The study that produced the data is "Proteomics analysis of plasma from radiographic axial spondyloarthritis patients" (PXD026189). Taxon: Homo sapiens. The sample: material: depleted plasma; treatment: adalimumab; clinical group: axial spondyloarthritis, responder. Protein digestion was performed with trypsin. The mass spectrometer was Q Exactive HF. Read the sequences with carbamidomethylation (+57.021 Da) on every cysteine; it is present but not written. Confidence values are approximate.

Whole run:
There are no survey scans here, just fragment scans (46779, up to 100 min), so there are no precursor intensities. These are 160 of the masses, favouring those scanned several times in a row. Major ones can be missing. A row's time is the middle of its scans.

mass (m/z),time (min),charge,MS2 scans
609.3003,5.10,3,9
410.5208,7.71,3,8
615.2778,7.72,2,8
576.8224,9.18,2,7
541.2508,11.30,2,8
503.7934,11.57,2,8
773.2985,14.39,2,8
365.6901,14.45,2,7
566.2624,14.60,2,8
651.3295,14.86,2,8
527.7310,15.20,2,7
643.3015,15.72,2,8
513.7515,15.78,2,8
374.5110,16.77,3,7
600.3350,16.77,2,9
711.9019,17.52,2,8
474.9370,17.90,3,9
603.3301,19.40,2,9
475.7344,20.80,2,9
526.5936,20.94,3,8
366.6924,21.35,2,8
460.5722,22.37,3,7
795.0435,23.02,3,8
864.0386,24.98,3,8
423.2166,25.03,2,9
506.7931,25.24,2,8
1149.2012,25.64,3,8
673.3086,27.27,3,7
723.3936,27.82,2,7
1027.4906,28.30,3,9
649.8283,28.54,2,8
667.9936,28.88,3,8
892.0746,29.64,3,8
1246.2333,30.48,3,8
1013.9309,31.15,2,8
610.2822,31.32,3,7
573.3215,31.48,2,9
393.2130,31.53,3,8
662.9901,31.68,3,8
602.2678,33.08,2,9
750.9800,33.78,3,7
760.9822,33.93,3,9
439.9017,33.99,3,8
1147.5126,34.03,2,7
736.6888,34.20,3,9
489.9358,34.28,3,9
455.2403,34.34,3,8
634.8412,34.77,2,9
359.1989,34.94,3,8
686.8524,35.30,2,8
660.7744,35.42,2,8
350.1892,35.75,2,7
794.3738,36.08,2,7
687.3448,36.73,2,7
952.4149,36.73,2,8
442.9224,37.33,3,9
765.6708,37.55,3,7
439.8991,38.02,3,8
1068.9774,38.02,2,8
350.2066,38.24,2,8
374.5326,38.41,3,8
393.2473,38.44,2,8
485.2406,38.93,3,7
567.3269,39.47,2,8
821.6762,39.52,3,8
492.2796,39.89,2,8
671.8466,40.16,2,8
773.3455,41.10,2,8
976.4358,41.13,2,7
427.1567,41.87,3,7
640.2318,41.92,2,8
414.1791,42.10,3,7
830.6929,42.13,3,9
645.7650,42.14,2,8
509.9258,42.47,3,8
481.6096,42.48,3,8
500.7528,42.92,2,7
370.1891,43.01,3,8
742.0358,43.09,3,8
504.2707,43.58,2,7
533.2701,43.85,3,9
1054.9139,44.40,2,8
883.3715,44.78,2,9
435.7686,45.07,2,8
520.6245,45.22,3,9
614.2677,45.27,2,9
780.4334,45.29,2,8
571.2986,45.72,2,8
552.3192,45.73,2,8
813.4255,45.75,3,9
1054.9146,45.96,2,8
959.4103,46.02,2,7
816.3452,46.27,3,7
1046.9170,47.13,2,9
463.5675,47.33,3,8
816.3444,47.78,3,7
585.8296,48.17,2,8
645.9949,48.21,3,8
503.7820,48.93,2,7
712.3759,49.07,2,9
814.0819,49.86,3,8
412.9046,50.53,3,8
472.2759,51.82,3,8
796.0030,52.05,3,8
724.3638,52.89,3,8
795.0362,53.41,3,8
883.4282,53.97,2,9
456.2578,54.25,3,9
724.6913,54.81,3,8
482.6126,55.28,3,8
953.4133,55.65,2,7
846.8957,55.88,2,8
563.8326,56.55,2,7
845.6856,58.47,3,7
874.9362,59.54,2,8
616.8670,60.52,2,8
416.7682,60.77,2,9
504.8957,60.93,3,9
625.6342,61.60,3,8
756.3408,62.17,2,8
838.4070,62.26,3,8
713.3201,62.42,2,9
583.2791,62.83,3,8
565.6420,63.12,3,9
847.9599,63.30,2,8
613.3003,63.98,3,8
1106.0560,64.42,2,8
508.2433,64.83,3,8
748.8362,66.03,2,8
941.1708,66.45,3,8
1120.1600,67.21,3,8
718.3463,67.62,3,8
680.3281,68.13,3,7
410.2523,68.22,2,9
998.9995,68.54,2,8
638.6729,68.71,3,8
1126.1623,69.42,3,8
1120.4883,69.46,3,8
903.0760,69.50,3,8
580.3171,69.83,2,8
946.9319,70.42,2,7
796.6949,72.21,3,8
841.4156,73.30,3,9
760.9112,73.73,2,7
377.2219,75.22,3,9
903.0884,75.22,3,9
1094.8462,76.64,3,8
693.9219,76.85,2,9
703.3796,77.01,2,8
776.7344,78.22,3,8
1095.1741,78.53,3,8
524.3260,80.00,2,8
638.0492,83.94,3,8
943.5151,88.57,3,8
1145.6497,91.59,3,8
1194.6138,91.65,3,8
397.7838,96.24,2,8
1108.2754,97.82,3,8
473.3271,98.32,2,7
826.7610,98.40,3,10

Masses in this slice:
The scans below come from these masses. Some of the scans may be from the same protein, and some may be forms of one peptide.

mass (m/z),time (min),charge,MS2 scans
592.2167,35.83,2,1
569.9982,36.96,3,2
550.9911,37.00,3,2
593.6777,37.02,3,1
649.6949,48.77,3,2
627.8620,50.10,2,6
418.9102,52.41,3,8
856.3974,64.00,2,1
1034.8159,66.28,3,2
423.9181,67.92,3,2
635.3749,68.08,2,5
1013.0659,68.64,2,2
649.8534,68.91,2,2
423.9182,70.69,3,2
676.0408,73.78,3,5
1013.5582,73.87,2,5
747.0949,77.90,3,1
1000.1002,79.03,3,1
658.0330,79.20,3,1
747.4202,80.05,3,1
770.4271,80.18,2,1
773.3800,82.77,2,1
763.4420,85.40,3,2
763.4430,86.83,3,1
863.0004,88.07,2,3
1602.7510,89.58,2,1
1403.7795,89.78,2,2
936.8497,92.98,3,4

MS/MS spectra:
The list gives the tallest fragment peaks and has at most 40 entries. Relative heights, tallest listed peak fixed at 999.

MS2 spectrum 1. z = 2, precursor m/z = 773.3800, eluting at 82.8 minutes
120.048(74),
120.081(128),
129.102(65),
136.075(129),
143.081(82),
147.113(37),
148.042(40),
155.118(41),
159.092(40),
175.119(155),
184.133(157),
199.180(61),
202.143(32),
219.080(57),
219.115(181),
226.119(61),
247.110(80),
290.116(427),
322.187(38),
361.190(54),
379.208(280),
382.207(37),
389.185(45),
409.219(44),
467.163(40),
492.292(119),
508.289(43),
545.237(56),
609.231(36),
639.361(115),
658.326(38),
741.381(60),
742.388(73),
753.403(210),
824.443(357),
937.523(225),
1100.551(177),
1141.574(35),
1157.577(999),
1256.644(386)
Ion assignments: 175.119 is y1 +R, 322.187 is y2 +F, 379.208 is y3 +G, 492.292 is y4 +L, 639.361 is y5 +F, 753.403 is y6 +N, 824.443 is y7 +A, 937.523 is y8 +L, 1100.551 is y9 +M(diox), 1157.577 is y10 +G, 1256.644 is y11 +V, 143.081 is b2 +AA, 290.116 is b3 +M(ox), 389.185 is b4 +V, 609.231 is b6 +GM(diox), 226.119 is b3-CH4SO, 382.207 is b5-CH4SO, 545.237 is b6-CH4SO, 658.326 is b7-CH4SO, 361.190 is a4, 741.381 is precursor-CH4SO++, 219.080 is AM(ox) internal, 219.115 is M(ox)V-CO internal, 247.110 is M(ox)V internal, 467.163 is M(ox)VGM(diox) internal, 120.081 is immonium F
Best candidate: AAM(ox)VGM(diox)LANFLGFR, strong, 90%
Source protein: Angiotensinogen (AGT, P01019)

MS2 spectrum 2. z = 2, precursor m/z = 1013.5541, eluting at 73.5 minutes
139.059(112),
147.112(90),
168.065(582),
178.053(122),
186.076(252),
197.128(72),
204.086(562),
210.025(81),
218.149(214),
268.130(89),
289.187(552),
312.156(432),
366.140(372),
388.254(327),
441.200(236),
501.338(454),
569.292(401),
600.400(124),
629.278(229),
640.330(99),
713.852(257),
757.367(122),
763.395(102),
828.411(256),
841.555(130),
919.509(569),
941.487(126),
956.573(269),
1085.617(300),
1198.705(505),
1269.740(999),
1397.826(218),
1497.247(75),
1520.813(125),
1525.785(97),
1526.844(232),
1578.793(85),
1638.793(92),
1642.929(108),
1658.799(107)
Ion assignments: 147.112 is y1 +K, 218.149 is y2 +A, 289.187 is y3 +A, 388.254 is y4 +V, 501.338 is y5 +L, 600.400 is y6 +V, 841.555 is y8 +QL, 956.573 is y9 +D, 1085.617 is y10 +Q(deam), 1198.705 is y11 +L, 1269.740 is y12 +A, 1397.826 is y13 +K, 919.509 is y17++, 629.278 is b6, 757.367 is b7 +K, 828.411 is b8 +A, 941.487 is b9 +L, 713.852 is b13++, 1525.785 is b14 +V, 763.395 is b14++, 268.130 is b3-H2O, 197.128 is PV internal, 312.156 is PVD internal, 441.200 is PVDE internal, 569.292 is PVDEK internal, 640.330 is PVDEKA internal
Best candidate: TSPVDEKALQ(deam)DQLVLVAAK, very strong, 99%
Source protein: Angiotensinogen (AGT, P01019)

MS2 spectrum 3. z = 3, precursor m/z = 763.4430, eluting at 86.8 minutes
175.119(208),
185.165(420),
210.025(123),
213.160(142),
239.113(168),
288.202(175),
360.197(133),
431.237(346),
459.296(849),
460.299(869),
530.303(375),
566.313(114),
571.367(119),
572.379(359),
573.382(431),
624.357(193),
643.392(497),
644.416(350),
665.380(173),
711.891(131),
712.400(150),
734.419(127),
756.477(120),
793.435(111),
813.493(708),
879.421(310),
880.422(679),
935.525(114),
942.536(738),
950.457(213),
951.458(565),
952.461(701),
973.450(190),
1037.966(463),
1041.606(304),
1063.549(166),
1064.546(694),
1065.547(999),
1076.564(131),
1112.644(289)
Ion assignments: 175.119 is y1 +R, 360.197 is y3 +QG, 431.237 is y4 +A, 530.303 is y5 +V, 643.392 is y6 +L, 756.477 is y7 +L, 813.493 is y8 +G, 942.536 is y9 +Q(deam), 1041.606 is y10 +V, 1112.644 is y11 +A, 935.525 is b9, 624.357 is b12++ +LQA, 665.380 is b13-NH3++
Best candidate: LDAHKVLSALQAVQ(deam)GLLVAQGR, very strong, 99%
Source protein: Angiotensinogen (AGT, P01019)

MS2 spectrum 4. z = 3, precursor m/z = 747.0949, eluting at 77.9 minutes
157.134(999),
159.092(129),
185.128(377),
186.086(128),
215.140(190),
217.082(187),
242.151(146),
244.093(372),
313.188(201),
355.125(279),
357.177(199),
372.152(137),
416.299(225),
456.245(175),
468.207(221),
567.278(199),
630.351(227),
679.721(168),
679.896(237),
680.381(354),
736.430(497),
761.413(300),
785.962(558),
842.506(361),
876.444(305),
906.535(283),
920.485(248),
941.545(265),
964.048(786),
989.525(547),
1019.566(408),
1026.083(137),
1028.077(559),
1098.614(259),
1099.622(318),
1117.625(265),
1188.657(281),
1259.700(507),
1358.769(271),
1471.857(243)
Ion assignments: 416.299 is y3 +KLR, 761.413 is y6 +TED, 876.444 is y7 +D, 989.525 is y8 +L, 1117.625 is y9 +K, 1188.657 is y10 +A, 1259.700 is y11 +A, 630.351 is y11++, 1358.769 is y12 +V, 1471.857 is y13 +L, 736.430 is y13++, 785.962 is y14++ +V, 842.506 is y15++ +L, 906.535 is y16++ +Q, 964.048 is y17++ +D, 1028.077 is y18++ +Q, 185.128 is b2 +AL, 313.188 is b3 +Q, 1099.622 is y9-H2O, 1019.566 is y18-NH3++, 157.134 is a2, 217.082 is DT internal, 242.151 is LQ internal, 244.093 is QD internal, 357.177 is LQD internal, 372.152 is QDQ internal, 456.245 is DQLV internal
Best candidate: ALQDQLVLVAAKLDTEDKLR, very strong, 99%
Source protein: Angiotensinogen (AGT, P01019)

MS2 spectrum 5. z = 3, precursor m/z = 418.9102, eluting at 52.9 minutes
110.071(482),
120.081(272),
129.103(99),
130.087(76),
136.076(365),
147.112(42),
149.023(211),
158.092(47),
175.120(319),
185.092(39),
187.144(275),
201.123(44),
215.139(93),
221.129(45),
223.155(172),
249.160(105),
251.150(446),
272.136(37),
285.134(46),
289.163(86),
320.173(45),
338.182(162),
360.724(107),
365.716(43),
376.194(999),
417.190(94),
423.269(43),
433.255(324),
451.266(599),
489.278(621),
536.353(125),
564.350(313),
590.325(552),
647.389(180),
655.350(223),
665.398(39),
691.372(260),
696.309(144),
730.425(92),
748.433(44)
Ion assignments: 175.120 is y1 +R, 289.163 is y2 +N, 376.194 is y3 +S, 489.278 is y4 +L, 590.325 is y5 +T, 691.372 is y6 +T, 251.150 is b2 +HL, 338.182 is b3 +S, 451.266 is b4 +L, 564.350 is b5 +L, 665.398 is b6 +T, 158.092 is y1-NH3, 272.136 is y2-NH3, 320.173 is b3-H2O, 433.255 is b4-H2O, 647.389 is b6-H2O, 748.433 is b7-H2O, 223.155 is a2, 423.269 is a4, 536.353 is a5, 187.144 is LT-CO internal, 201.123 is LS internal, 215.139 is LT internal, 110.071 is immonium H
Best candidate: HLSLLTTLSNR, very strong, 99%
Source protein: Vitamin D-binding protein (GC, P02774)

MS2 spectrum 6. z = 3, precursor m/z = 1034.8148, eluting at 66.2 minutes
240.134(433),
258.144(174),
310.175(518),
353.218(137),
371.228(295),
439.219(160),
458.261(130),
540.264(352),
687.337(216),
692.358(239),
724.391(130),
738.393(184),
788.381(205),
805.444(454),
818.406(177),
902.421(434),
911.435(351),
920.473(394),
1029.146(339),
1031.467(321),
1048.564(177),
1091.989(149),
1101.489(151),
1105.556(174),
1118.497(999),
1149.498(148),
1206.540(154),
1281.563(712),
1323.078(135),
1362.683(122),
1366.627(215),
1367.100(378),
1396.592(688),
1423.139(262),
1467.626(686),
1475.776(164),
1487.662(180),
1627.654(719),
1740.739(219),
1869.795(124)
Ion assignments: 310.175 is y2 +YK, 439.219 is y3 +E, 540.264 is y4 +T, 687.337 is y5 +F, 788.381 is y6 +T, 902.421 is y7 +N, 1031.467 is y8 +E, 1118.497 is y9 +S, 1281.563 is y10 +Y, 1396.592 is y11 +D, 1467.626 is y12 +A, 1627.654 is y13 +C, 1740.739 is y14 +L, 1869.795 is y15 +E, 1091.989 is y18++ +KGQ, 1149.498 is y19++ +D, 1323.078 is y22++ +SFI, 1423.139 is y24++ +LS, 1487.662 is y25++ +E, 258.144 is b2 +KE, 371.228 is b3 +L, 458.261 is b4 +S, 692.358 is b6 +SF, 805.444 is b7 +I, 920.473 is b8 +D, 1048.564 is b9 +K, 1362.683 is b12 +GQE, 1475.776 is b13 +L, 738.393 is b13++, 818.406 is b14++ +C, 911.435 is b16++ +AD, 240.134 is b2-H2O, 353.218 is b3-H2O, 1029.146 is precursor-NH3+++
Best candidate: KELSSFIDKGQELCADYSENTFTEYK, very strong, 99%
Source protein: Vitamin D-binding protein (GC, P02774)

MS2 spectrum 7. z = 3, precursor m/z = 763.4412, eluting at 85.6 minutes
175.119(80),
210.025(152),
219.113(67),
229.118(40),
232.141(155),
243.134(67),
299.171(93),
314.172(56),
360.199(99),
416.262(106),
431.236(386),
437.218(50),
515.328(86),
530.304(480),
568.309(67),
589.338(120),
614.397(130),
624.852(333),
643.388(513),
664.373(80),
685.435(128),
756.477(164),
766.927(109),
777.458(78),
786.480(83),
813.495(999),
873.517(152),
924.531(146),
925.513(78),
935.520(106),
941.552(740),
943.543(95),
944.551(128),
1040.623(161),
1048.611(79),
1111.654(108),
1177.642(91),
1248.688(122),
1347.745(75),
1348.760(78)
The same precursor as scan 3. A modification may sit on another residue here, which would move the fragments between the two sites. The peaks in common include scan 3's b9, y1, y3, y4, y5, y6, y7 and y8.
Ion assignments: 175.119 is y1 +R, 232.141 is y2 +G, 360.199 is y3 +Q, 431.236 is y4 +A, 530.304 is y5 +V, 643.388 is y6 +L, 756.477 is y7 +L, 813.495 is y8 +G, 941.552 is y9 +Q, 1040.623 is y10 +V, 1111.654 is y11 +A, 229.118 is b2 +LD, 437.218 is b4 +AH, 219.113 is b4++, 664.373 is b6 +KV, 777.458 is b7 +L, 935.520 is b9 +SA, 1048.611 is b10 +L, 1177.642 is b11 +Q(deam), 589.338 is b11++, 1248.688 is b12 +A, 624.852 is b12++, 1347.745 is b13 +V, 766.927 is b15++ +QG, 924.531 is y9-NH3, 243.134 is LQ(deam) internal, 299.171 is AVQ internal, 314.172 is ALQ(deam) internal, 1348.760 is b13 M+1
Best candidate: LDAHKVLSALQ(deam)AVQGLLVAQGR, very strong, 99%
Source protein: Angiotensinogen (AGT, P01019)

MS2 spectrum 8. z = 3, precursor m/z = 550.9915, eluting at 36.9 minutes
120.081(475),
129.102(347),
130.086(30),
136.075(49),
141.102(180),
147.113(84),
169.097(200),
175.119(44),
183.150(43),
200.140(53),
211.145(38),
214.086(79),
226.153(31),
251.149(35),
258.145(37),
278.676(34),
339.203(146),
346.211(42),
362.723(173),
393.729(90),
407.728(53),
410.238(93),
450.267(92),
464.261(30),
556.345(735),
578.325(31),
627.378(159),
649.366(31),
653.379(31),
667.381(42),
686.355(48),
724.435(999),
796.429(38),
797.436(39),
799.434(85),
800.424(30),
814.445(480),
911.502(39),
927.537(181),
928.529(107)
Ion assignments: 147.113 is y1 +K, 346.211 is y3 +QA, 556.345 is y5 +PI, 278.676 is y5++, 627.378 is y6 +A, 724.435 is y7 +P, 362.723 is y7++, 649.366 is y12++, 226.153 is b2 +KP, 667.381 is b6, 814.445 is b7 +F, 407.728 is b7++, 927.537 is b8 +I, 464.261 is b8++, 653.379 is b12++, 129.102 is y1-H2O, 130.086 is y1-NH3, 200.140 is y2-H2O, 796.429 is b7-H2O, 141.102 is PA-CO internal, 169.097 is PA internal, 183.150 is IP-CO internal, 211.145 is IP internal, 339.203 is PIQ internal, 410.238 is APIQ internal, 686.355 is PKDPTF internal, 120.081 is immonium F, 797.436 is b7-H2O M+1
Best candidate: KPKDPTFIPAPIQAK, very strong, 99%
Source protein: Angiotensinogen (AGT, P01019)

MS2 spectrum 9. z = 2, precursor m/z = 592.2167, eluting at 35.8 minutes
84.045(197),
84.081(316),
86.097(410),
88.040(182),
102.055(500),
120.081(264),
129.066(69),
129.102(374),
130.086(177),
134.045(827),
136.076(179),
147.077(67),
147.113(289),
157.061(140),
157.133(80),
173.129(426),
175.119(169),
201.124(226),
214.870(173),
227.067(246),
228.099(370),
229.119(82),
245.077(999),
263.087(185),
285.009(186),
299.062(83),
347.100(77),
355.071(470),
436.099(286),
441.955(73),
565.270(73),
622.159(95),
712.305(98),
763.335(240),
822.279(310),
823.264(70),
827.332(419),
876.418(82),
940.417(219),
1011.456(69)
Ion assignments: 134.045 is y1 +D, 263.087 is y2 +E, 201.124 is b2 +SL, 822.279 is b7, 245.077 is y2-H2O, 173.129 is a2, 347.100 is GEC internal, 436.099 is CCD internal, 84.045 is immonium E-H2O, 86.097 is immonium L/I, 88.040 is immonium D, 102.055 is immonium E
Best candidate: SLGECCDVED, moderate, 75%
Source protein: Vitamin D-binding protein (GC, P02774), if the peptide is right

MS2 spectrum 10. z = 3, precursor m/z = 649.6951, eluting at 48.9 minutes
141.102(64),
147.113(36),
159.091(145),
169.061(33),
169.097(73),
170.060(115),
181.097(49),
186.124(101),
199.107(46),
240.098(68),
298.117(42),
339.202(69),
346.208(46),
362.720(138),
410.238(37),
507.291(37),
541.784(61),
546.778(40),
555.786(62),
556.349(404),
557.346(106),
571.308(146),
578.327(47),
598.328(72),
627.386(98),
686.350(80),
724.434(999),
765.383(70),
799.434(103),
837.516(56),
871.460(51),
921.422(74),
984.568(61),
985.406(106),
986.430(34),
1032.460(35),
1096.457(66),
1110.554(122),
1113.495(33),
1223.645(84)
Against scan 8, the neutral mass is about 296.11 Da heavier. Shared peaks include scan 8's y1, y3, y5, y6, y7 and y7++. Moved by the same mass, divided by the ion's charge: scan 8's b7 to 1110.554 (b11 here), b7++ to 555.786 (b11++ here), b8 to 1223.645 (b12 here).
Ion assignments: 147.113 is y1 +K, 346.208 is y3 +QA, 556.349 is y5 +PI, 627.386 is y6 +A, 724.434 is y7 +P, 362.720 is y7++, 837.516 is y8 +I, 169.061 is b2 +AN(-nh3), 240.098 is b3 +A, 765.383 is b8, 1110.554 is b11 +PTF, 555.786 is b11++, 1223.645 is b12 +I, 546.778 is b11-H2O++, 141.102 is PA-CO internal, 169.097 is PA internal, 181.097 is PT-H2O internal, 186.124 is GK internal, 199.107 is PT internal, 339.202 is PIQ internal, 410.238 is APIQ internal, 507.291 is PAPIQ internal, 578.327 is PAPIQA internal, 686.350 is PKDPTF internal
Best candidate: AN(-nh3)AGKPKDPTFIPAPIQAK, moderate, 70%
Source protein: Angiotensinogen (AGT, P01019), if the peptide is right

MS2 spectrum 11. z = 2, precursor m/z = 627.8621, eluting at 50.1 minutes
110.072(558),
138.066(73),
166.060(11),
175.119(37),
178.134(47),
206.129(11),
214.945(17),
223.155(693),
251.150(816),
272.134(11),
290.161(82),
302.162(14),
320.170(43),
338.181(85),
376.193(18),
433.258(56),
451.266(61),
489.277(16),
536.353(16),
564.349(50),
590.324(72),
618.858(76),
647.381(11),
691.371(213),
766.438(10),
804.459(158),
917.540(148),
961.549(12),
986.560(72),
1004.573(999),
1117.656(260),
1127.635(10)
Same neutral mass as scan 5, at another charge, but 3 min earlier. Recurring here: that scan's b3, b4, b5, y1, y3, y4, y5 and y6.
Ion assignments: 175.119 is y1 +R, 376.193 is y3 +SN, 489.277 is y4 +L, 590.324 is y5 +T, 691.371 is y6 +T, 804.459 is y7 +L, 917.540 is y8 +L, 1004.573 is y9 +S, 1117.656 is y10 +L, 251.150 is b2 +HL, 338.181 is b3 +S, 451.266 is b4 +L, 564.349 is b5 +L, 766.438 is b7 +TT, 272.134 is y2-NH3, 986.560 is y9-H2O, 320.170 is b3-H2O, 433.258 is b4-H2O, 647.381 is b6-H2O, 223.155 is a2, 536.353 is a5, 618.858 is precursor-H2O++, 110.072 is immonium H
Best candidate: HLSLLTTLSNR, very strong, 99%
Source protein: Vitamin D-binding protein (GC, P02774)

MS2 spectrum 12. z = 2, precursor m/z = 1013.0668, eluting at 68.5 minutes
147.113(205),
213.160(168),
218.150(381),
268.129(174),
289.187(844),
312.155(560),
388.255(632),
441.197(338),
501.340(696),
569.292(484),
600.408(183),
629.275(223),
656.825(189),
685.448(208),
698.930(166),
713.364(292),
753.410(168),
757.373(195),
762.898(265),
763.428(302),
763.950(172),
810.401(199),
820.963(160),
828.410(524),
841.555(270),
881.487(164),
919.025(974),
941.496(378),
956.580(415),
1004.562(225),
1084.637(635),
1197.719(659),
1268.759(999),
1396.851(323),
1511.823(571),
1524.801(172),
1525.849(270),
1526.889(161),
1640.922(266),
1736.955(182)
Relative to scan 2, this peptide measures about 0.97 Da lighter. Recurring here: that scan's y1, y2, y3, y4, y5, y6, y8 and y9. Shifted by that mass, divided by the ion's charge: that scan's b13++ to 713.364, b14 to 1524.801, b14++ to 762.898, y10 to 1084.637, y11 to 1197.719.
Ion assignments: 147.113 is y1 +K, 218.150 is y2 +A, 289.187 is y3 +A, 388.255 is y4 +V, 501.340 is y5 +L, 600.408 is y6 +V, 841.555 is y8 +QL, 956.580 is y9 +D, 1084.637 is y10 +Q, 1197.719 is y11 +L, 1268.759 is y12 +A, 1396.851 is y13 +K, 698.930 is y13++, 1640.922 is y15 +DE, 820.963 is y15++, 919.025 is y17++ +PV, 629.275 is b6, 757.373 is b7 +K, 828.410 is b8 +A, 941.496 is b9 +L, 656.825 is b12++ +QDQ, 713.364 is b13++ +L, 1524.801 is b14 +V, 762.898 is b14++, 1736.955 is b16 +LV, 268.129 is b3-H2O, 810.401 is b8-H2O, 213.160 is LV internal, 312.155 is PVD internal, 441.197 is PVDE internal, 569.292 is PVDEK internal
Best candidate: TSPVDEKALQDQLVLVAAK, very strong, 99%
Source protein: Angiotensinogen (AGT, P01019)

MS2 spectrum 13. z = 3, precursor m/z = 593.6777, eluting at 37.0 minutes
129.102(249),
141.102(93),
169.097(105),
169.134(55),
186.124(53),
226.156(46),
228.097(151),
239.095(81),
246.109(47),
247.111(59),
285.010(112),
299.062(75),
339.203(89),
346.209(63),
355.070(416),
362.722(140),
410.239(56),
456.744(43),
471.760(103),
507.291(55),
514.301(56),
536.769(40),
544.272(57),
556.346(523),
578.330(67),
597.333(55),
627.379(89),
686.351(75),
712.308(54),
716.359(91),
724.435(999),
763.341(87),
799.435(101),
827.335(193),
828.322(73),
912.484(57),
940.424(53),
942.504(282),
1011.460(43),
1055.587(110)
Relative to scan 8, the neutral mass is about 128.06 Da heavier. The peaks in common include scan 8's y3, y5, y6, y7 and y7++. Moved by the same mass, divided by the ion's charge: that scan's b7 to 942.504 (b9 here), b7++ to 471.760 (b9++ here), b8 to 1055.587 (b10 here).
Ion assignments: 346.209 is y3 +QAK, 556.346 is y5 +PI, 627.379 is y6 +A, 724.435 is y7 +P, 362.722 is y7++, 597.333 is b6, 942.504 is b9 +PTF, 471.760 is b9++, 1055.587 is b10 +I, 129.102 is y1-H2O, 169.097 is b4-NH3++, 186.124 is GK internal, 226.156 is KP internal, 339.203 is PIQ internal, 410.239 is APIQ internal, 507.291 is PAPIQ internal, 578.330 is PAPIQA internal, 686.351 is PKDPTF internal
Best candidate: AGKPKDPTFIPAPIQAK, strong, 90%
Source protein: Angiotensinogen (AGT, P01019)

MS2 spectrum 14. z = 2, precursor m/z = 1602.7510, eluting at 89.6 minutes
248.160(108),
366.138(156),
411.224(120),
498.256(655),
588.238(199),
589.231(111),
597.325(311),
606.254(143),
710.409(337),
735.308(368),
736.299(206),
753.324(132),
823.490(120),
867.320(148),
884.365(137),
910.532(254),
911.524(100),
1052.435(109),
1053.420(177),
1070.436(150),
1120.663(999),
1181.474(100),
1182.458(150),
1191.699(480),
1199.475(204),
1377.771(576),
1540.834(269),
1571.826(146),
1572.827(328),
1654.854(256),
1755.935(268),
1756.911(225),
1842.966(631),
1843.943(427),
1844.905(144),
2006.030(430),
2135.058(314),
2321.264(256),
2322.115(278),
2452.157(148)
Ion assignments: 248.160 is y2 +TK, 411.224 is y3 +Y, 498.256 is y4 +S, 597.325 is y5 +V, 710.409 is y6 +L, 823.490 is y7 +L, 910.532 is y8 +S, 1120.663 is y10 +PL, 1191.699 is y11 +A, 1377.771 is y13 +GQ(deam), 1540.834 is y14 +Y, 1654.854 is y15 +N, 1755.935 is y16 +T, 1842.966 is y17 +S, 2006.030 is y18 +Y, 2135.058 is y19 +E, 2452.157 is y21 +MW, 606.254 is b5, 753.324 is b6 +F, 884.365 is b7 +M, 1070.436 is b8 +W, 1199.475 is b9 +E, 588.238 is b5-H2O, 589.231 is b5-NH3, 735.308 is b6-H2O, 736.299 is b6-NH3, 867.320 is b7-NH3, 1052.435 is b8-H2O, 1053.420 is b8-NH3, 1181.474 is b9-H2O, 1182.458 is b9-NH3
Best candidate: EYANQFMWEYSTNYGQ(deam)APLSLLVSYTK, strong, 95%
Source protein: Vitamin D-binding protein (GC, P02774)

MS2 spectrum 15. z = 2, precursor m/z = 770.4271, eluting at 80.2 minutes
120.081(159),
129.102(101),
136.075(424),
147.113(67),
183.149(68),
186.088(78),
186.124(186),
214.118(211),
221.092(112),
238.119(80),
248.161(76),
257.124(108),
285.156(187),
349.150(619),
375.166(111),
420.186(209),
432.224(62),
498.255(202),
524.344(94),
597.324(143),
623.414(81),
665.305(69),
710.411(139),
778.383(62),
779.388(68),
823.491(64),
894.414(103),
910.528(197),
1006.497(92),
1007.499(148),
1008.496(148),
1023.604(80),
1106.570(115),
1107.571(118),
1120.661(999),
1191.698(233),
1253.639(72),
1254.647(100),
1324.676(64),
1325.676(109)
Compared with scan 14, this peptide measures about 1664.65 Da lighter. Shared peaks include scan 14's y2, y4, y5, y6, y7, y8, y10 and y11.
Ion assignments: 147.113 is y1 +K, 248.161 is y2 +T, 498.255 is y4 +SY, 597.324 is y5 +V, 710.411 is y6 +L, 823.491 is y7 +L, 910.528 is y8 +S, 1023.604 is y9 +L, 1120.661 is y10 +P, 1191.698 is y11 +A, 221.092 is b2 +YG, 349.150 is b3 +Q, 420.186 is b4 +A, 129.102 is y1-H2O, 186.088 is GQ internal, 257.124 is GQA internal, 524.344 is PLSLL internal, 623.414 is PLSLLV internal, 136.075 is immonium Y
Best candidate: YGQAPLSLLVSYTK, very strong, 99%
Source protein: Vitamin D-binding protein (GC, P02774)

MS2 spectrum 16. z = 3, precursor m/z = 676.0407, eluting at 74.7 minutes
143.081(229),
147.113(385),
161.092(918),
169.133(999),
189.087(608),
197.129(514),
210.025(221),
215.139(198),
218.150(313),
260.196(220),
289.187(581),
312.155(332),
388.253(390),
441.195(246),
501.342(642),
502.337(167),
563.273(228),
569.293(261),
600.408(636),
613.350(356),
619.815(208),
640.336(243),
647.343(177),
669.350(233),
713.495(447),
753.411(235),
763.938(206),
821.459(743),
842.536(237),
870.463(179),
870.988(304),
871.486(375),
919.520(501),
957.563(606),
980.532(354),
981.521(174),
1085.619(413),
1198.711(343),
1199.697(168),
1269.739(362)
Same neutral mass as scan 2, at another charge. A modification may sit on another residue here, which would move the fragments between the two sites. Shared peaks include that scan's y3, y4, y5, y6, y10, y11, y12 and y17++.
Ion assignments: 147.113 is y1 +K, 218.150 is y2 +A, 289.187 is y3 +A, 388.253 is y4 +V, 501.342 is y5 +L, 600.408 is y6 +V, 713.495 is y7 +L, 842.536 is y8 +Q(deam), 957.563 is y9 +D, 1085.619 is y10 +Q, 1198.711 is y11 +L, 1269.739 is y12 +A, 763.938 is y14++ +EK, 821.459 is y15++ +D, 870.988 is y16++ +V, 919.520 is y17++ +P, 613.350 is y17+++, 189.087 is b2 +TS, 161.092 is a2, 143.081 is AA internal, 169.133 is PV-CO internal, 197.129 is PV internal, 312.155 is PVD internal, 441.195 is PVDE internal, 569.293 is PVDEK internal, 871.486 is y16++ M+1
Best candidate: TSPVDEKALQDQ(deam)LVLVAAK, very strong, 98%
Source protein: Angiotensinogen (AGT, P01019)

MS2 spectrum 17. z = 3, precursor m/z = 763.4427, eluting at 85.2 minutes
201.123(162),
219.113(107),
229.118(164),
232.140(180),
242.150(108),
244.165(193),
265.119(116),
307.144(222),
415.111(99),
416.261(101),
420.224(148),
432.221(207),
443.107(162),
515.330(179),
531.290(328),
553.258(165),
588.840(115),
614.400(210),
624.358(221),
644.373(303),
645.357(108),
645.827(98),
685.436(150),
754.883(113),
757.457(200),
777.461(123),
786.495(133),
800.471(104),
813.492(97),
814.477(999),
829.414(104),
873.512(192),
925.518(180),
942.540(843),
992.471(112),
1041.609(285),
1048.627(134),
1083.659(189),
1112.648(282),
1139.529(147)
The same precursor as scan 3, but 2 min earlier. A modification may sit on another residue here, which would move the fragments between the two sites. Shared peaks include scan 3's b12++, y9, y10 and y11.
Ion assignments: 232.140 is y2 +GR, 432.221 is y4 +AQ(deam), 531.290 is y5 +V, 644.373 is y6 +L, 757.457 is y7 +L, 814.477 is y8 +G, 942.540 is y9 +Q, 1041.609 is y10 +V, 1112.648 is y11 +A, 229.118 is b2 +LD, 219.113 is b4++ +AH, 777.461 is b7 +KVL, 1048.627 is b10 +SAL, 588.840 is b11++ +Q, 624.358 is b12++ +A, 925.518 is y9-NH3, 201.123 is a2, 242.150 is LQ internal
Best candidate: LDAHKVLSALQAVQGLLVAQ(deam)GR, very strong, 98%
Source protein: Angiotensinogen (AGT, P01019)

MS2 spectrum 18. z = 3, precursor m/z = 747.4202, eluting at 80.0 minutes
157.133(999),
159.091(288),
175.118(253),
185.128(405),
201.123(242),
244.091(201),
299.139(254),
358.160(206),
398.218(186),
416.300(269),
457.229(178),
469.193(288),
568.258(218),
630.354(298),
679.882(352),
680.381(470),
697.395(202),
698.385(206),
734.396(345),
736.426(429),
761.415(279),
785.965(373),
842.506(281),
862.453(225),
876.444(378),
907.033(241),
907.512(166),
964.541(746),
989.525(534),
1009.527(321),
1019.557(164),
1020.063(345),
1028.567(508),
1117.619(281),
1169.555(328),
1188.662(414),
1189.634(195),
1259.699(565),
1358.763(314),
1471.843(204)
Compared with scan 4, the neutral mass is about 0.98 Da heavier. The peaks in common include that scan's y10, y11, y11++, y12, y13, y13++, y14++ and y15++. Moved by the same mass, divided by the ion's charge: that scan's y16++ to 907.033, y17++ to 964.541, y18++ to 1028.567.
Ion assignments: 175.118 is y1 +R, 416.300 is y3 +KL, 761.415 is y6 +TED, 876.444 is y7 +D, 989.525 is y8 +L, 1117.619 is y9 +K, 1188.662 is y10 +A, 1259.699 is y11 +A, 630.354 is y11++, 1358.763 is y12 +V, 679.882 is y12++, 1471.843 is y13 +L, 736.426 is y13++, 785.965 is y14++ +V, 842.506 is y15++ +L, 907.033 is y16++ +Q(deam), 964.541 is y17++ +D, 1028.567 is y18++ +Q, 185.128 is b2 +AL, 1019.557 is y18-H2O++, 1020.063 is y18-NH3++, 157.133 is a2, 244.091 is QD internal, 358.160 is DQ(deam)L internal, 457.229 is DQ(deam)LV internal, 680.381 is y12++ M+1
Best candidate: ALQDQ(deam)LVLVAAKLDTEDKLR, very strong, 98%
Source protein: Angiotensinogen (AGT, P01019)

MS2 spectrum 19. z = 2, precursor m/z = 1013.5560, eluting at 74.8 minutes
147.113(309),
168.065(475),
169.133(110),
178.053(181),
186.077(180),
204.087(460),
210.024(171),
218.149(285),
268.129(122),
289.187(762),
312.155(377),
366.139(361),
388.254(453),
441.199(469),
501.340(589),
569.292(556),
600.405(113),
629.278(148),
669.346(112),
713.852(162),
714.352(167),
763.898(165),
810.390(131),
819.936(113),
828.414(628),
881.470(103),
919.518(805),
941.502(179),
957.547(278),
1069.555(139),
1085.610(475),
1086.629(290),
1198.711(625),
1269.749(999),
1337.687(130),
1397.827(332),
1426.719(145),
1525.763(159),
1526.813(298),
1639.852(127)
The same neutral mass as scan 16, at another charge and at about the same time. The peaks in common include scan 16's y4, y5, y6, y9, y10, y11, y12 and y17++.
Ion assignments: 147.113 is y1 +K, 218.149 is y2 +A, 289.187 is y3 +A, 388.254 is y4 +V, 501.340 is y5 +L, 600.405 is y6 +V, 957.547 is y9 +DQ(deam)L, 1085.610 is y10 +Q, 1198.711 is y11 +L, 1269.749 is y12 +A, 1397.827 is y13 +K, 919.518 is y17++, 629.278 is b6, 828.414 is b8 +KA, 941.502 is b9 +L, 1069.555 is b10 +Q, 1426.719 is b13 +DQ(deam)L, 713.852 is b13++, 1525.763 is b14 +V, 819.936 is b15++ +L, 268.129 is b3-H2O, 810.390 is b8-H2O, 312.155 is PVD internal, 441.199 is PVDE internal, 569.292 is PVDEK internal, 714.352 is b13++ M+1
Best candidate: TSPVDEKALQDQ(deam)LVLVAAK, strong, 90%
Source protein: Angiotensinogen (AGT, P01019)

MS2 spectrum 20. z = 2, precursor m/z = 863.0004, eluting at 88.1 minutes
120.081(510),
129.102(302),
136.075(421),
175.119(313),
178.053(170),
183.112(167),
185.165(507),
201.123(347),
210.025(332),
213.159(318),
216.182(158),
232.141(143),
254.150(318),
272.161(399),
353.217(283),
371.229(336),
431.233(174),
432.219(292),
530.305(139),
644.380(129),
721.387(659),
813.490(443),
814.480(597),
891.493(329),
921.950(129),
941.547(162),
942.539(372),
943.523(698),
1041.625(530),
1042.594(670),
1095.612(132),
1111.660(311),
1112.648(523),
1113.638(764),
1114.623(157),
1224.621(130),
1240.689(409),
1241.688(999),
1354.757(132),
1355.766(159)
Ion assignments: 175.119 is y1 +R, 232.141 is y2 +G, 432.219 is y4 +AQ(deam), 644.380 is y6 +LV, 814.480 is y8 +GL, 943.523 is y9 +Q(deam), 1042.594 is y10 +V, 1113.638 is y11 +A, 1241.688 is y12 +Q, 1354.757 is y13 +L, 213.159 is b2 +VL, 371.229 is b4 +SA, 353.217 is b4-H2O, 185.165 is a2, 183.112 is LS-H2O internal, 201.123 is LS internal, 254.150 is LSA-H2O internal, 272.161 is LSA internal, 1355.766 is y13 M+1
Best candidate: VLSALQAVQ(deam)GLLVAQ(deam)GR, weak, 50% / VLSALQ(deam)AVQGLLVAQ(deam)GR, very weak, 25% / VLSALQ(deam)AVQ(deam)GLLVAQGR, very weak, 25%
The peaks do not settle the modification site.
Source protein: Angiotensinogen (AGT, P01019)

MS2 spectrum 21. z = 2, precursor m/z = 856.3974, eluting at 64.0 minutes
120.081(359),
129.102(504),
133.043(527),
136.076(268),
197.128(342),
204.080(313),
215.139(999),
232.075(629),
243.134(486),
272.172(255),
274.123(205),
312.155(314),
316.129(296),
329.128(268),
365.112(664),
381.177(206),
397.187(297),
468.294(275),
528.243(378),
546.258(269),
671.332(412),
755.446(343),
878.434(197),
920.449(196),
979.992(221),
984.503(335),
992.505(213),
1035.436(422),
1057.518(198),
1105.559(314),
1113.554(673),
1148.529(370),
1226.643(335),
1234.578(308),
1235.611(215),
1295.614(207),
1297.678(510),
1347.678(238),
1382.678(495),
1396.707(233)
Ion assignments: 365.112 is y3 +CAD, 1035.436 is y9, 1148.529 is y10 +I, 1295.614 is y11 +F, 243.134 is b2 +EL, 1105.559 is b10, 1234.578 is b11 +E, 1347.678 is b12 +L, 312.155 is b3-H2O, 546.258 is b5-H2O, 215.139 is a2, 120.081 is immonium F, 133.043 is immonium C(cam)
Best candidate: ELSSFIDKGQELCAD, very strong, 99%
Source protein: Vitamin D-binding protein (GC, P02774)

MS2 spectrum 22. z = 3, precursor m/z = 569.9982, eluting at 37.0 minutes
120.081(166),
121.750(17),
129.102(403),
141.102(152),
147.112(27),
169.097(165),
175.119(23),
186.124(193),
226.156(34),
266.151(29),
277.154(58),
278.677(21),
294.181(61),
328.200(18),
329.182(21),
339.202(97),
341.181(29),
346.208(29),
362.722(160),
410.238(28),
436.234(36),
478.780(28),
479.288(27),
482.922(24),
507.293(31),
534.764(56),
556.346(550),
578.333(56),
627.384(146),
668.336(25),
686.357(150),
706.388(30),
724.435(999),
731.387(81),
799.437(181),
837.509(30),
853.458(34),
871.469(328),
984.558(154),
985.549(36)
Against scan 8, this peptide measures about 57.02 Da heavier. Shared peaks include scan 8's y1, y3, y5, y5++, y6, y7 and y7++. Moved by the same mass, divided by the ion's charge: that scan's b7 to 871.469 (b8 here), b7++ to 436.234 (b8++ here), b8 to 984.558 (b9 here).
Ion assignments: 147.112 is y1 +K, 346.208 is y3 +QA, 556.346 is y5 +PI, 278.677 is y5++, 627.384 is y6 +A, 724.435 is y7 +P, 362.722 is y7++, 837.509 is y8 +I, 186.124 is b2 +GK, 871.469 is b8, 436.234 is b8++, 984.558 is b9 +I, 129.102 is y1-H2O, 328.200 is y3-H2O, 329.182 is y3-NH3, 169.097 is b2-NH3, 266.151 is b3-NH3, 706.388 is b7-H2O, 853.458 is b8-H2O, 226.156 is KP internal, 339.202 is PIQ internal, 341.181 is PKD internal, 410.238 is APIQ internal, 507.293 is PAPIQ internal, 578.333 is PAPIQA internal, 120.081 is immonium F
Best candidate: GKPKDPTFIPAPIQAK, strong, 90%
Source protein: Angiotensinogen (AGT, P01019)

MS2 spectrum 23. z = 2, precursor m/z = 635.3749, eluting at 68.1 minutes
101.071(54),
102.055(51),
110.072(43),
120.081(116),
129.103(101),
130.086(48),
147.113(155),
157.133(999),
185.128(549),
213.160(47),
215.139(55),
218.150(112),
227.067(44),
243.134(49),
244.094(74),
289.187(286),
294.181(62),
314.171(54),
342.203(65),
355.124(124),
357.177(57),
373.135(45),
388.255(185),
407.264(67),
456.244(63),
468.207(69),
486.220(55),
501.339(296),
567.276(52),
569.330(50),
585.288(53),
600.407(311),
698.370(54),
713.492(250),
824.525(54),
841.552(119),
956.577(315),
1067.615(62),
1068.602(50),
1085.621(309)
Against scan 2, the neutral mass is about 756.36 Da lighter. The peaks in common include scan 2's y2, y3, y4, y5, y6, y8, y9 and y10. Moved by the same mass: that scan's b9 to 185.128 (b2 here).
Ion assignments: 147.113 is y1 +K, 218.150 is y2 +A, 289.187 is y3 +A, 388.255 is y4 +V, 501.339 is y5 +L, 600.407 is y6 +V, 713.492 is y7 +L, 841.552 is y8 +Q, 956.577 is y9 +D, 1085.621 is y10 +Q(deam), 185.128 is b2 +AL, 314.171 is b3 +Q(deam), 129.103 is y1-H2O, 130.086 is y1-NH3, 824.525 is y8-NH3, 1067.615 is y10-H2O, 157.133 is a2, 213.160 is LV internal, 215.139 is LQ(deam)-CO internal, 243.134 is LQ(deam) internal, 244.094 is DQ internal, 357.177 is DQL internal, 373.135 is Q(deam)DQ internal, 456.244 is DQLV internal, 486.220 is LQ(deam)DQ internal, 101.071 is immonium Q
Best candidate: ALQ(deam)DQLVLVAAK, very strong, 99%
Source protein: Angiotensinogen (AGT, P01019)

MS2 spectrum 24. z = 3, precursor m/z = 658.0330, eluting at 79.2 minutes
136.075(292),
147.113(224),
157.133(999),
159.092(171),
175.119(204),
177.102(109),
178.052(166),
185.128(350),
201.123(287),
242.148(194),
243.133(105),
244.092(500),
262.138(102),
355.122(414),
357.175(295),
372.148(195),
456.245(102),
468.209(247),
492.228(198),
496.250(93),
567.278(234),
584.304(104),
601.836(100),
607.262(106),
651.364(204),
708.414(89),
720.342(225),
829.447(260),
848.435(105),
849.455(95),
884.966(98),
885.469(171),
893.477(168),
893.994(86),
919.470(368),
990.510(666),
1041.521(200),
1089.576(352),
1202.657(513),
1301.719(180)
Ion assignments: 147.113 is y1 +K, 262.138 is y2 +D, 492.228 is y4 +TE, 607.262 is y5 +D, 720.342 is y6 +L, 848.435 is y7 +K, 919.470 is y8 +A, 990.510 is y9 +A, 1089.576 is y10 +V, 1202.657 is y11 +L, 601.836 is y11++, 1301.719 is y12 +V, 651.364 is y12++, 829.447 is y15++ +DQL, 893.477 is y16++ +Q, 185.128 is b2 +AL, 884.966 is y16-NH3++, 157.133 is a2, 242.148 is LQ internal, 244.092 is QD internal, 357.175 is LQD internal, 372.148 is QDQ internal, 456.245 is DQLV internal, 885.469 is y16-NH3++ M+1
Best candidate: ALQDQLVLVAAKLDTEDK at M+2, very strong, 99%
Source protein: Angiotensinogen (AGT, P01019)

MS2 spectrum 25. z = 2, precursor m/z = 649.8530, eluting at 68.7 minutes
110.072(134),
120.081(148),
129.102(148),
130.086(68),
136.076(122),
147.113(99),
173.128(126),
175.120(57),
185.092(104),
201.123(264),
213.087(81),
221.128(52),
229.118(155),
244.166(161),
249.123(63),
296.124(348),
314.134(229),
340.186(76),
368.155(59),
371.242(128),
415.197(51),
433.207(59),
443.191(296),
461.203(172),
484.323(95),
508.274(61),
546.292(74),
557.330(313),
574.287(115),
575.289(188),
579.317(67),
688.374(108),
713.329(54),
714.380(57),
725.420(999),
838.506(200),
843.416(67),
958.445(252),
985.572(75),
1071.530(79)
Ion assignments: 147.113 is y1 +K, 557.330 is y5, 725.420 is y7 +PA, 838.506 is y8 +I, 985.572 is y9 +F, 213.087 is b2 +DP, 314.134 is b3 +T, 461.203 is b4 +F, 574.287 is b5 +I, 129.102 is y1-H2O, 130.086 is y1-NH3, 201.123 is y2-NH3, 296.124 is b3-H2O, 443.191 is b4-H2O, 185.092 is a2, 433.207 is a4, 546.292 is a5, 221.128 is TF-CO internal, 249.123 is TF internal, 340.186 is PIQ(deam) internal, 508.274 is PAPIQ(deam) internal, 579.317 is PAPIQ(deam)A internal, 120.081 is immonium F
Best candidate: DPTFIPAPIQ(deam)AK, strong, 90%
Source protein: Angiotensinogen (AGT, P01019)

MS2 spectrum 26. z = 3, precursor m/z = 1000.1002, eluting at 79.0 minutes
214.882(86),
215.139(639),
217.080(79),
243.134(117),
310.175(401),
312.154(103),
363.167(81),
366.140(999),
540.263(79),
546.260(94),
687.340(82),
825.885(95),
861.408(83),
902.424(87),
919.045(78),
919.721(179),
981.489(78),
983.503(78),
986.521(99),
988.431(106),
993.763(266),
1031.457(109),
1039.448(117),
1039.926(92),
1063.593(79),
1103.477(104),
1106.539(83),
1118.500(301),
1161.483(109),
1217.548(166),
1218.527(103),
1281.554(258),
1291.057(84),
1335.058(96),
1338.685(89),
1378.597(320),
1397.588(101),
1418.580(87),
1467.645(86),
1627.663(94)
Against scan 6, this peptide measures about 104.14 Da lighter. The peaks in common include scan 6's y4, y5, y7, y8, y9, y10, y12 and y13. Shifted by that mass, divided by the ion's charge: that scan's y18++ to 1039.926 (y17++ here).
Ion assignments: 310.175 is y2 +YK, 540.263 is y4 +TE, 687.340 is y5 +F, 902.424 is y7 +NT, 1031.457 is y8 +E, 1118.500 is y9 +S, 1281.554 is y10 +Y, 1467.645 is y12 +AD, 1627.663 is y13 +C, 1039.926 is y17++, 1161.483 is y19++ +DK, 1335.058 is y22++ +SFI, 1378.597 is y23++ +S, 243.134 is b2 +EL, 312.154 is b3-H2O, 546.260 is b5-H2O, 215.139 is a2, 217.080 is SE internal, 363.167 is NTF internal
Best candidate: ELSSFIDKGQELCADYSENTFTEYK + an aluminium ion in place of three protons (+23.958 Da) (site open), strong, 90%
Source protein: Vitamin D-binding protein (GC, P02774)

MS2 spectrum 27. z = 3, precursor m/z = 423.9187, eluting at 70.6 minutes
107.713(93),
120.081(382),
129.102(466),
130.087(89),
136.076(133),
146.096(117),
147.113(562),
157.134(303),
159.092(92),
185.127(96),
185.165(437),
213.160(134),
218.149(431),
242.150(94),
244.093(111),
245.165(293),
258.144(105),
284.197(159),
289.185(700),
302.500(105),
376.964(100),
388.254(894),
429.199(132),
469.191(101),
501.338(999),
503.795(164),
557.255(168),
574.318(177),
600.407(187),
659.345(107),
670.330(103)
Same neutral mass as scan 23, in a different charge state, but 3 min later. Shared peaks include that scan's b2, y1, y2, y3, y4, y5 and y6.
Ion assignments: 147.113 is y1 +K, 218.149 is y2 +A, 289.185 is y3 +A, 388.254 is y4 +V, 501.338 is y5 +L, 600.407 is y6 +V, 185.127 is b2 +AL, 429.199 is b4 +Q(deam)D, 557.255 is b5 +Q, 670.330 is b6 +L, 129.102 is y1-H2O, 130.087 is y1-NH3, 157.134 is a2, 185.165 is LV-CO internal, 213.160 is LV internal, 242.150 is QL internal, 244.093 is DQ internal, 284.197 is LVA internal
Best candidate: ALQ(deam)DQLVLVAAK, moderate, 70% / ALQDQ(deam)LVLVAAK, very weak, 25%
The peaks do not settle the modification site.
Source protein: Angiotensinogen (AGT, P01019)

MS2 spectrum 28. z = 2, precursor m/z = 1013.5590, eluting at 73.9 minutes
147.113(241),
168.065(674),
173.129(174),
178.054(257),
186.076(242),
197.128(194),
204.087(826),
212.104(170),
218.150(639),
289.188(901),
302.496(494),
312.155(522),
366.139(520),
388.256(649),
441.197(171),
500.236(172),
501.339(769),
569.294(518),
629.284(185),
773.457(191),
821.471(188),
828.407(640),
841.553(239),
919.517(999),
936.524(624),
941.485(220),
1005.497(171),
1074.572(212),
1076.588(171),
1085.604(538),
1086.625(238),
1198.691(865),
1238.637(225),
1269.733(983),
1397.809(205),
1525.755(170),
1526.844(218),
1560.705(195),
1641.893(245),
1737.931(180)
The same neutral mass as scan 16, at another charge. A modification may sit on another residue here, which would move the fragments between the two sites. Shared peaks include that scan's y3, y4, y5, y10, y11, y12, y15++ and y17++.
Ion assignments: 147.113 is y1 +K, 218.150 is y2 +A, 289.188 is y3 +A, 388.256 is y4 +V, 501.339 is y5 +L, 841.553 is y8 +QLV, 1085.604 is y10 +Q(deam)D, 1198.691 is y11 +L, 1269.733 is y12 +A, 1397.809 is y13 +K, 1641.893 is y15 +DE, 821.471 is y15++, 919.517 is y17++ +PV, 500.236 is b5, 629.284 is b6 +E, 828.407 is b8 +KA, 941.485 is b9 +L, 1525.755 is b14, 1737.931 is b16 +LV, 197.128 is PV internal, 312.155 is PVD internal, 441.197 is PVDE internal, 569.294 is PVDEK internal
Best candidate: TSPVDEKALQ(deam)DQLVLVAAK, strong, 85% / TSPVDEKALQDQ(deam)LVLVAAK, very weak, 10%
The peaks do not settle the modification site.
Source protein: Angiotensinogen (AGT, P01019)

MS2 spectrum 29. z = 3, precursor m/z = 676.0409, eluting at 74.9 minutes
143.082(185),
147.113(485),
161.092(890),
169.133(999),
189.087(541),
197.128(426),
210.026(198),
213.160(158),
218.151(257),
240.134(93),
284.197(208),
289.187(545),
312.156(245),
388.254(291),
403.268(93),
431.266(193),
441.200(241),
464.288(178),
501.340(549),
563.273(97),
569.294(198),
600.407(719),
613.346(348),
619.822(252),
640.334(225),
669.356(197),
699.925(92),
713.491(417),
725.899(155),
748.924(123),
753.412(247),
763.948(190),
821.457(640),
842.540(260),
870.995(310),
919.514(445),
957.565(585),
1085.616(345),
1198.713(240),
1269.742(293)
The same precursor as scan 16 and at about the same time. Shared peaks include that scan's y10, y11, y12, y14++, y15++, y16++, y17++ and y17+++.
Ion assignments: 147.113 is y1 +K, 218.151 is y2 +A, 289.187 is y3 +A, 388.254 is y4 +V, 501.340 is y5 +L, 600.407 is y6 +V, 713.491 is y7 +L, 842.540 is y8 +Q(deam), 957.565 is y9 +D, 1085.616 is y10 +Q, 1198.713 is y11 +L, 1269.742 is y12 +A, 763.948 is y14++ +EK, 821.457 is y15++ +D, 870.995 is y16++ +V, 919.514 is y17++ +P, 613.346 is y17+++, 189.087 is b2 +TS, 161.092 is a2, 143.082 is AA internal, 169.133 is PV-CO internal, 197.128 is PV internal, 213.160 is LV internal, 284.197 is LVA internal, 312.156 is PVD internal, 441.200 is PVDE internal, 569.294 is PVDEK internal, 640.334 is PVDEKA internal
Best candidate: TSPVDEKALQDQ(deam)LVLVAAK, very strong, 98%
Source protein: Angiotensinogen (AGT, P01019)

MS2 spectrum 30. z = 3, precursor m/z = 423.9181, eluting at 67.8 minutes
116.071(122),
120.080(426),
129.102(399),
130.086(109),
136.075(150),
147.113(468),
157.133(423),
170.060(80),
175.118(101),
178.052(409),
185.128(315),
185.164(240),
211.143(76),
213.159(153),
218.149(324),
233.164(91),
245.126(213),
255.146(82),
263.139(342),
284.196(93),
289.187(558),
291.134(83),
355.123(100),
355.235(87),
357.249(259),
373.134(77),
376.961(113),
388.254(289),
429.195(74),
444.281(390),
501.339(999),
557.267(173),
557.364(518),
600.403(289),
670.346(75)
The same neutral mass as scan 23, at another charge and at about the same time. Recurring here: that scan's b2, y1, y2, y3, y4, y5 and y6.
Ion assignments: 147.113 is y1 +K, 218.149 is y2 +A, 289.187 is y3 +A, 388.254 is y4 +V, 501.339 is y5 +L, 600.403 is y6 +V, 357.249 is y7++ +L, 185.128 is b2 +AL, 429.195 is b4 +Q(deam)D, 670.346 is b6 +QL, 129.102 is y1-H2O, 130.086 is y1-NH3, 157.133 is a2, 185.164 is LV-CO internal, 213.159 is LV internal, 284.196 is LVA internal, 355.235 is LVAA internal, 373.134 is Q(deam)DQ internal
Best candidate: ALQ(deam)DQLVLVAAK, moderate, 75% / ALQDQ(deam)LVLVAAK, very weak, 20%
The peaks do not settle the modification site.
Source protein: Angiotensinogen (AGT, P01019)

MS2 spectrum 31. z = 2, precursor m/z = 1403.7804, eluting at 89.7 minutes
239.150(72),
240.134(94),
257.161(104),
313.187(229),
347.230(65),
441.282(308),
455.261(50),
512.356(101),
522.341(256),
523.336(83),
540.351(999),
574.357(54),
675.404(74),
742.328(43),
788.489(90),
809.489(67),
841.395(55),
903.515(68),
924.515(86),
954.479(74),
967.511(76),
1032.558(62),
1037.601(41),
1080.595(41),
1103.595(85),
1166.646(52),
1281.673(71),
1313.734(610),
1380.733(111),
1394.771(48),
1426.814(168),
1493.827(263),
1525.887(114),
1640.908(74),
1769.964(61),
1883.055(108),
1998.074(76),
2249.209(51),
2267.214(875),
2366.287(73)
Ion assignments: 347.230 is y3 +LSK, 574.357 is y5 +NI, 675.404 is y6 +T, 788.489 is y7 +I, 903.515 is y8 +D, 1032.558 is y9 +E, 1103.595 is y10 +A, 1313.734 is y12 +PL, 1426.814 is y13 +L, 1525.887 is y14 +V, 1640.908 is y15 +D, 1769.964 is y16 +E, 1883.055 is y17 +L, 1998.074 is y18 +D, 2267.214 is y21 +PTA, 2366.287 is y22 +V, 313.187 is b3 +LAQ, 441.282 is b4 +K, 540.351 is b5 +V, 809.489 is b8 +PTA, 924.515 is b9 +D, 1037.601 is b10 +L, 1166.646 is b11 +E, 1281.673 is b12 +D, 1380.733 is b13 +V, 1493.827 is b14 +L, 2249.209 is y21-H2O, 522.341 is b5-H2O, 512.356 is a5, 1394.771 is precursor-H2O++, 257.161 is QK internal
Best candidate: LAQKVPTADLEDVLPLAEDITNILSK, very strong, 99%
Source protein: Vitamin D-binding protein (GC, P02774)

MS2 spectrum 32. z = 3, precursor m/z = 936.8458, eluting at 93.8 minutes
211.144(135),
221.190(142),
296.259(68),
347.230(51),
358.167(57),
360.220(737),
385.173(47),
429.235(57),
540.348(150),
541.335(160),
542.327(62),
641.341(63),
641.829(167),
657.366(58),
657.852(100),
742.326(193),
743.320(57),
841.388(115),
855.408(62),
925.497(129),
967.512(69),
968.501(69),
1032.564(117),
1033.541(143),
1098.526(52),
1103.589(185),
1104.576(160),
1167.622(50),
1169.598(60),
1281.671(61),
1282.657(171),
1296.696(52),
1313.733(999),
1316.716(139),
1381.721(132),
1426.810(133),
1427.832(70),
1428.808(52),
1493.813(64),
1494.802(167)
Ion assignments: 347.230 is y3 +LSK, 1032.564 is y9, 1103.589 is y10 +A, 1313.733 is y12 +PL, 657.366 is y12++, 1426.810 is y13 +L, 541.335 is b5, 925.497 is b9, 1167.622 is b11 +LE, 1282.657 is b12 +D, 641.829 is b12++, 1381.721 is b13 +V, 1494.802 is b14 +L, 1296.696 is y12-NH3, 211.144 is LP internal, 385.173 is PTAD internal
Best candidate: LAQ(deam)KVPTADLEDVLPLAEDITNILSK at M+1, strong, 90%
Source protein: Vitamin D-binding protein (GC, P02774)

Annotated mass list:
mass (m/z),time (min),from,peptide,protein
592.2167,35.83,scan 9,SLGECCDVED (uncertain),"GC, if the peptide is right"
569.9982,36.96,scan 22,GKPKDPTFIPAPIQAK,AGT
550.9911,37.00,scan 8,KPKDPTFIPAPIQAK,AGT
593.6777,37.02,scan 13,AGKPKDPTFIPAPIQAK,AGT
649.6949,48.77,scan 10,AN(-nh3)AGKPKDPTFIPAPIQAK (uncertain),"AGT, if the peptide is right"
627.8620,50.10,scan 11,HLSLLTTLSNR,GC
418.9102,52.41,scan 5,HLSLLTTLSNR,GC
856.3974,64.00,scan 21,ELSSFIDKGQELCAD,GC
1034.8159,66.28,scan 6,KELSSFIDKGQELCADYSENTFTEYK,GC
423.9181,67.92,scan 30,ALQ(deam)DQLVLVAAK (site uncertain),AGT
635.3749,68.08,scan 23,ALQ(deam)DQLVLVAAK,AGT
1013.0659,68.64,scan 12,TSPVDEKALQDQLVLVAAK,AGT
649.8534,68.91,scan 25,DPTFIPAPIQ(deam)AK,AGT
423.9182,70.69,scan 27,ALQ(deam)DQLVLVAAK (site uncertain),AGT
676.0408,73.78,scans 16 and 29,TSPVDEKALQDQ(deam)LVLVAAK,AGT
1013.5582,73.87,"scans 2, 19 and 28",TSPVDEKALQ(deam)DQLVLVAAK,AGT
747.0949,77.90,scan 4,ALQDQLVLVAAKLDTEDKLR,AGT
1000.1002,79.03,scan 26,"ELSSFIDKGQELCADYSENTFTEYK, carrying an aluminium ion in place of three protons (+23.958 Da) at an undetermined site",GC
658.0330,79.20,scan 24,ALQDQLVLVAAKLDTEDK at M+2,AGT
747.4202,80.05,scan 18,ALQDQ(deam)LVLVAAKLDTEDKLR,AGT
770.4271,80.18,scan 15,YGQAPLSLLVSYTK,GC
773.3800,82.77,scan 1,AAM(ox)VGM(diox)LANFLGFR,AGT
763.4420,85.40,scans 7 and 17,LDAHKVLSALQ(deam)AVQGLLVAQGR,AGT
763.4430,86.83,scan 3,LDAHKVLSALQAVQ(deam)GLLVAQGR,AGT
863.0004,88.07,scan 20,VLSALQAVQ(deam)GLLVAQ(deam)GR (site uncertain),AGT
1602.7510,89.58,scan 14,EYANQFMWEYSTNYGQ(deam)APLSLLVSYTK,GC
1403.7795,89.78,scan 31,LAQKVPTADLEDVLPLAEDITNILSK,GC
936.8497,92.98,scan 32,LAQ(deam)KVPTADLEDVLPLAEDITNILSK at M+1,GC

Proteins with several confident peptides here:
- Scans 1, 2, 3, 4, 7, 8, 12, 13, 16, 17, 18, 19, 20, 22, 23, 24, 25, 27, 28, 29 and 30: 11 peptides of Angiotensinogen (AGT, P01019). These scans cover residues 50-107 and 166-187 of its 476 residues. Scan 10 may belong here too.
- Scans 5, 6, 11, 14, 15, 21, 26, 31 and 32: 7 peptides of Vitamin D-binding protein (GC, P02774). These scans cover residues 154-180, 208-218, 239-264 and 394-419 of its 474 residues. Scan 9 may belong here too.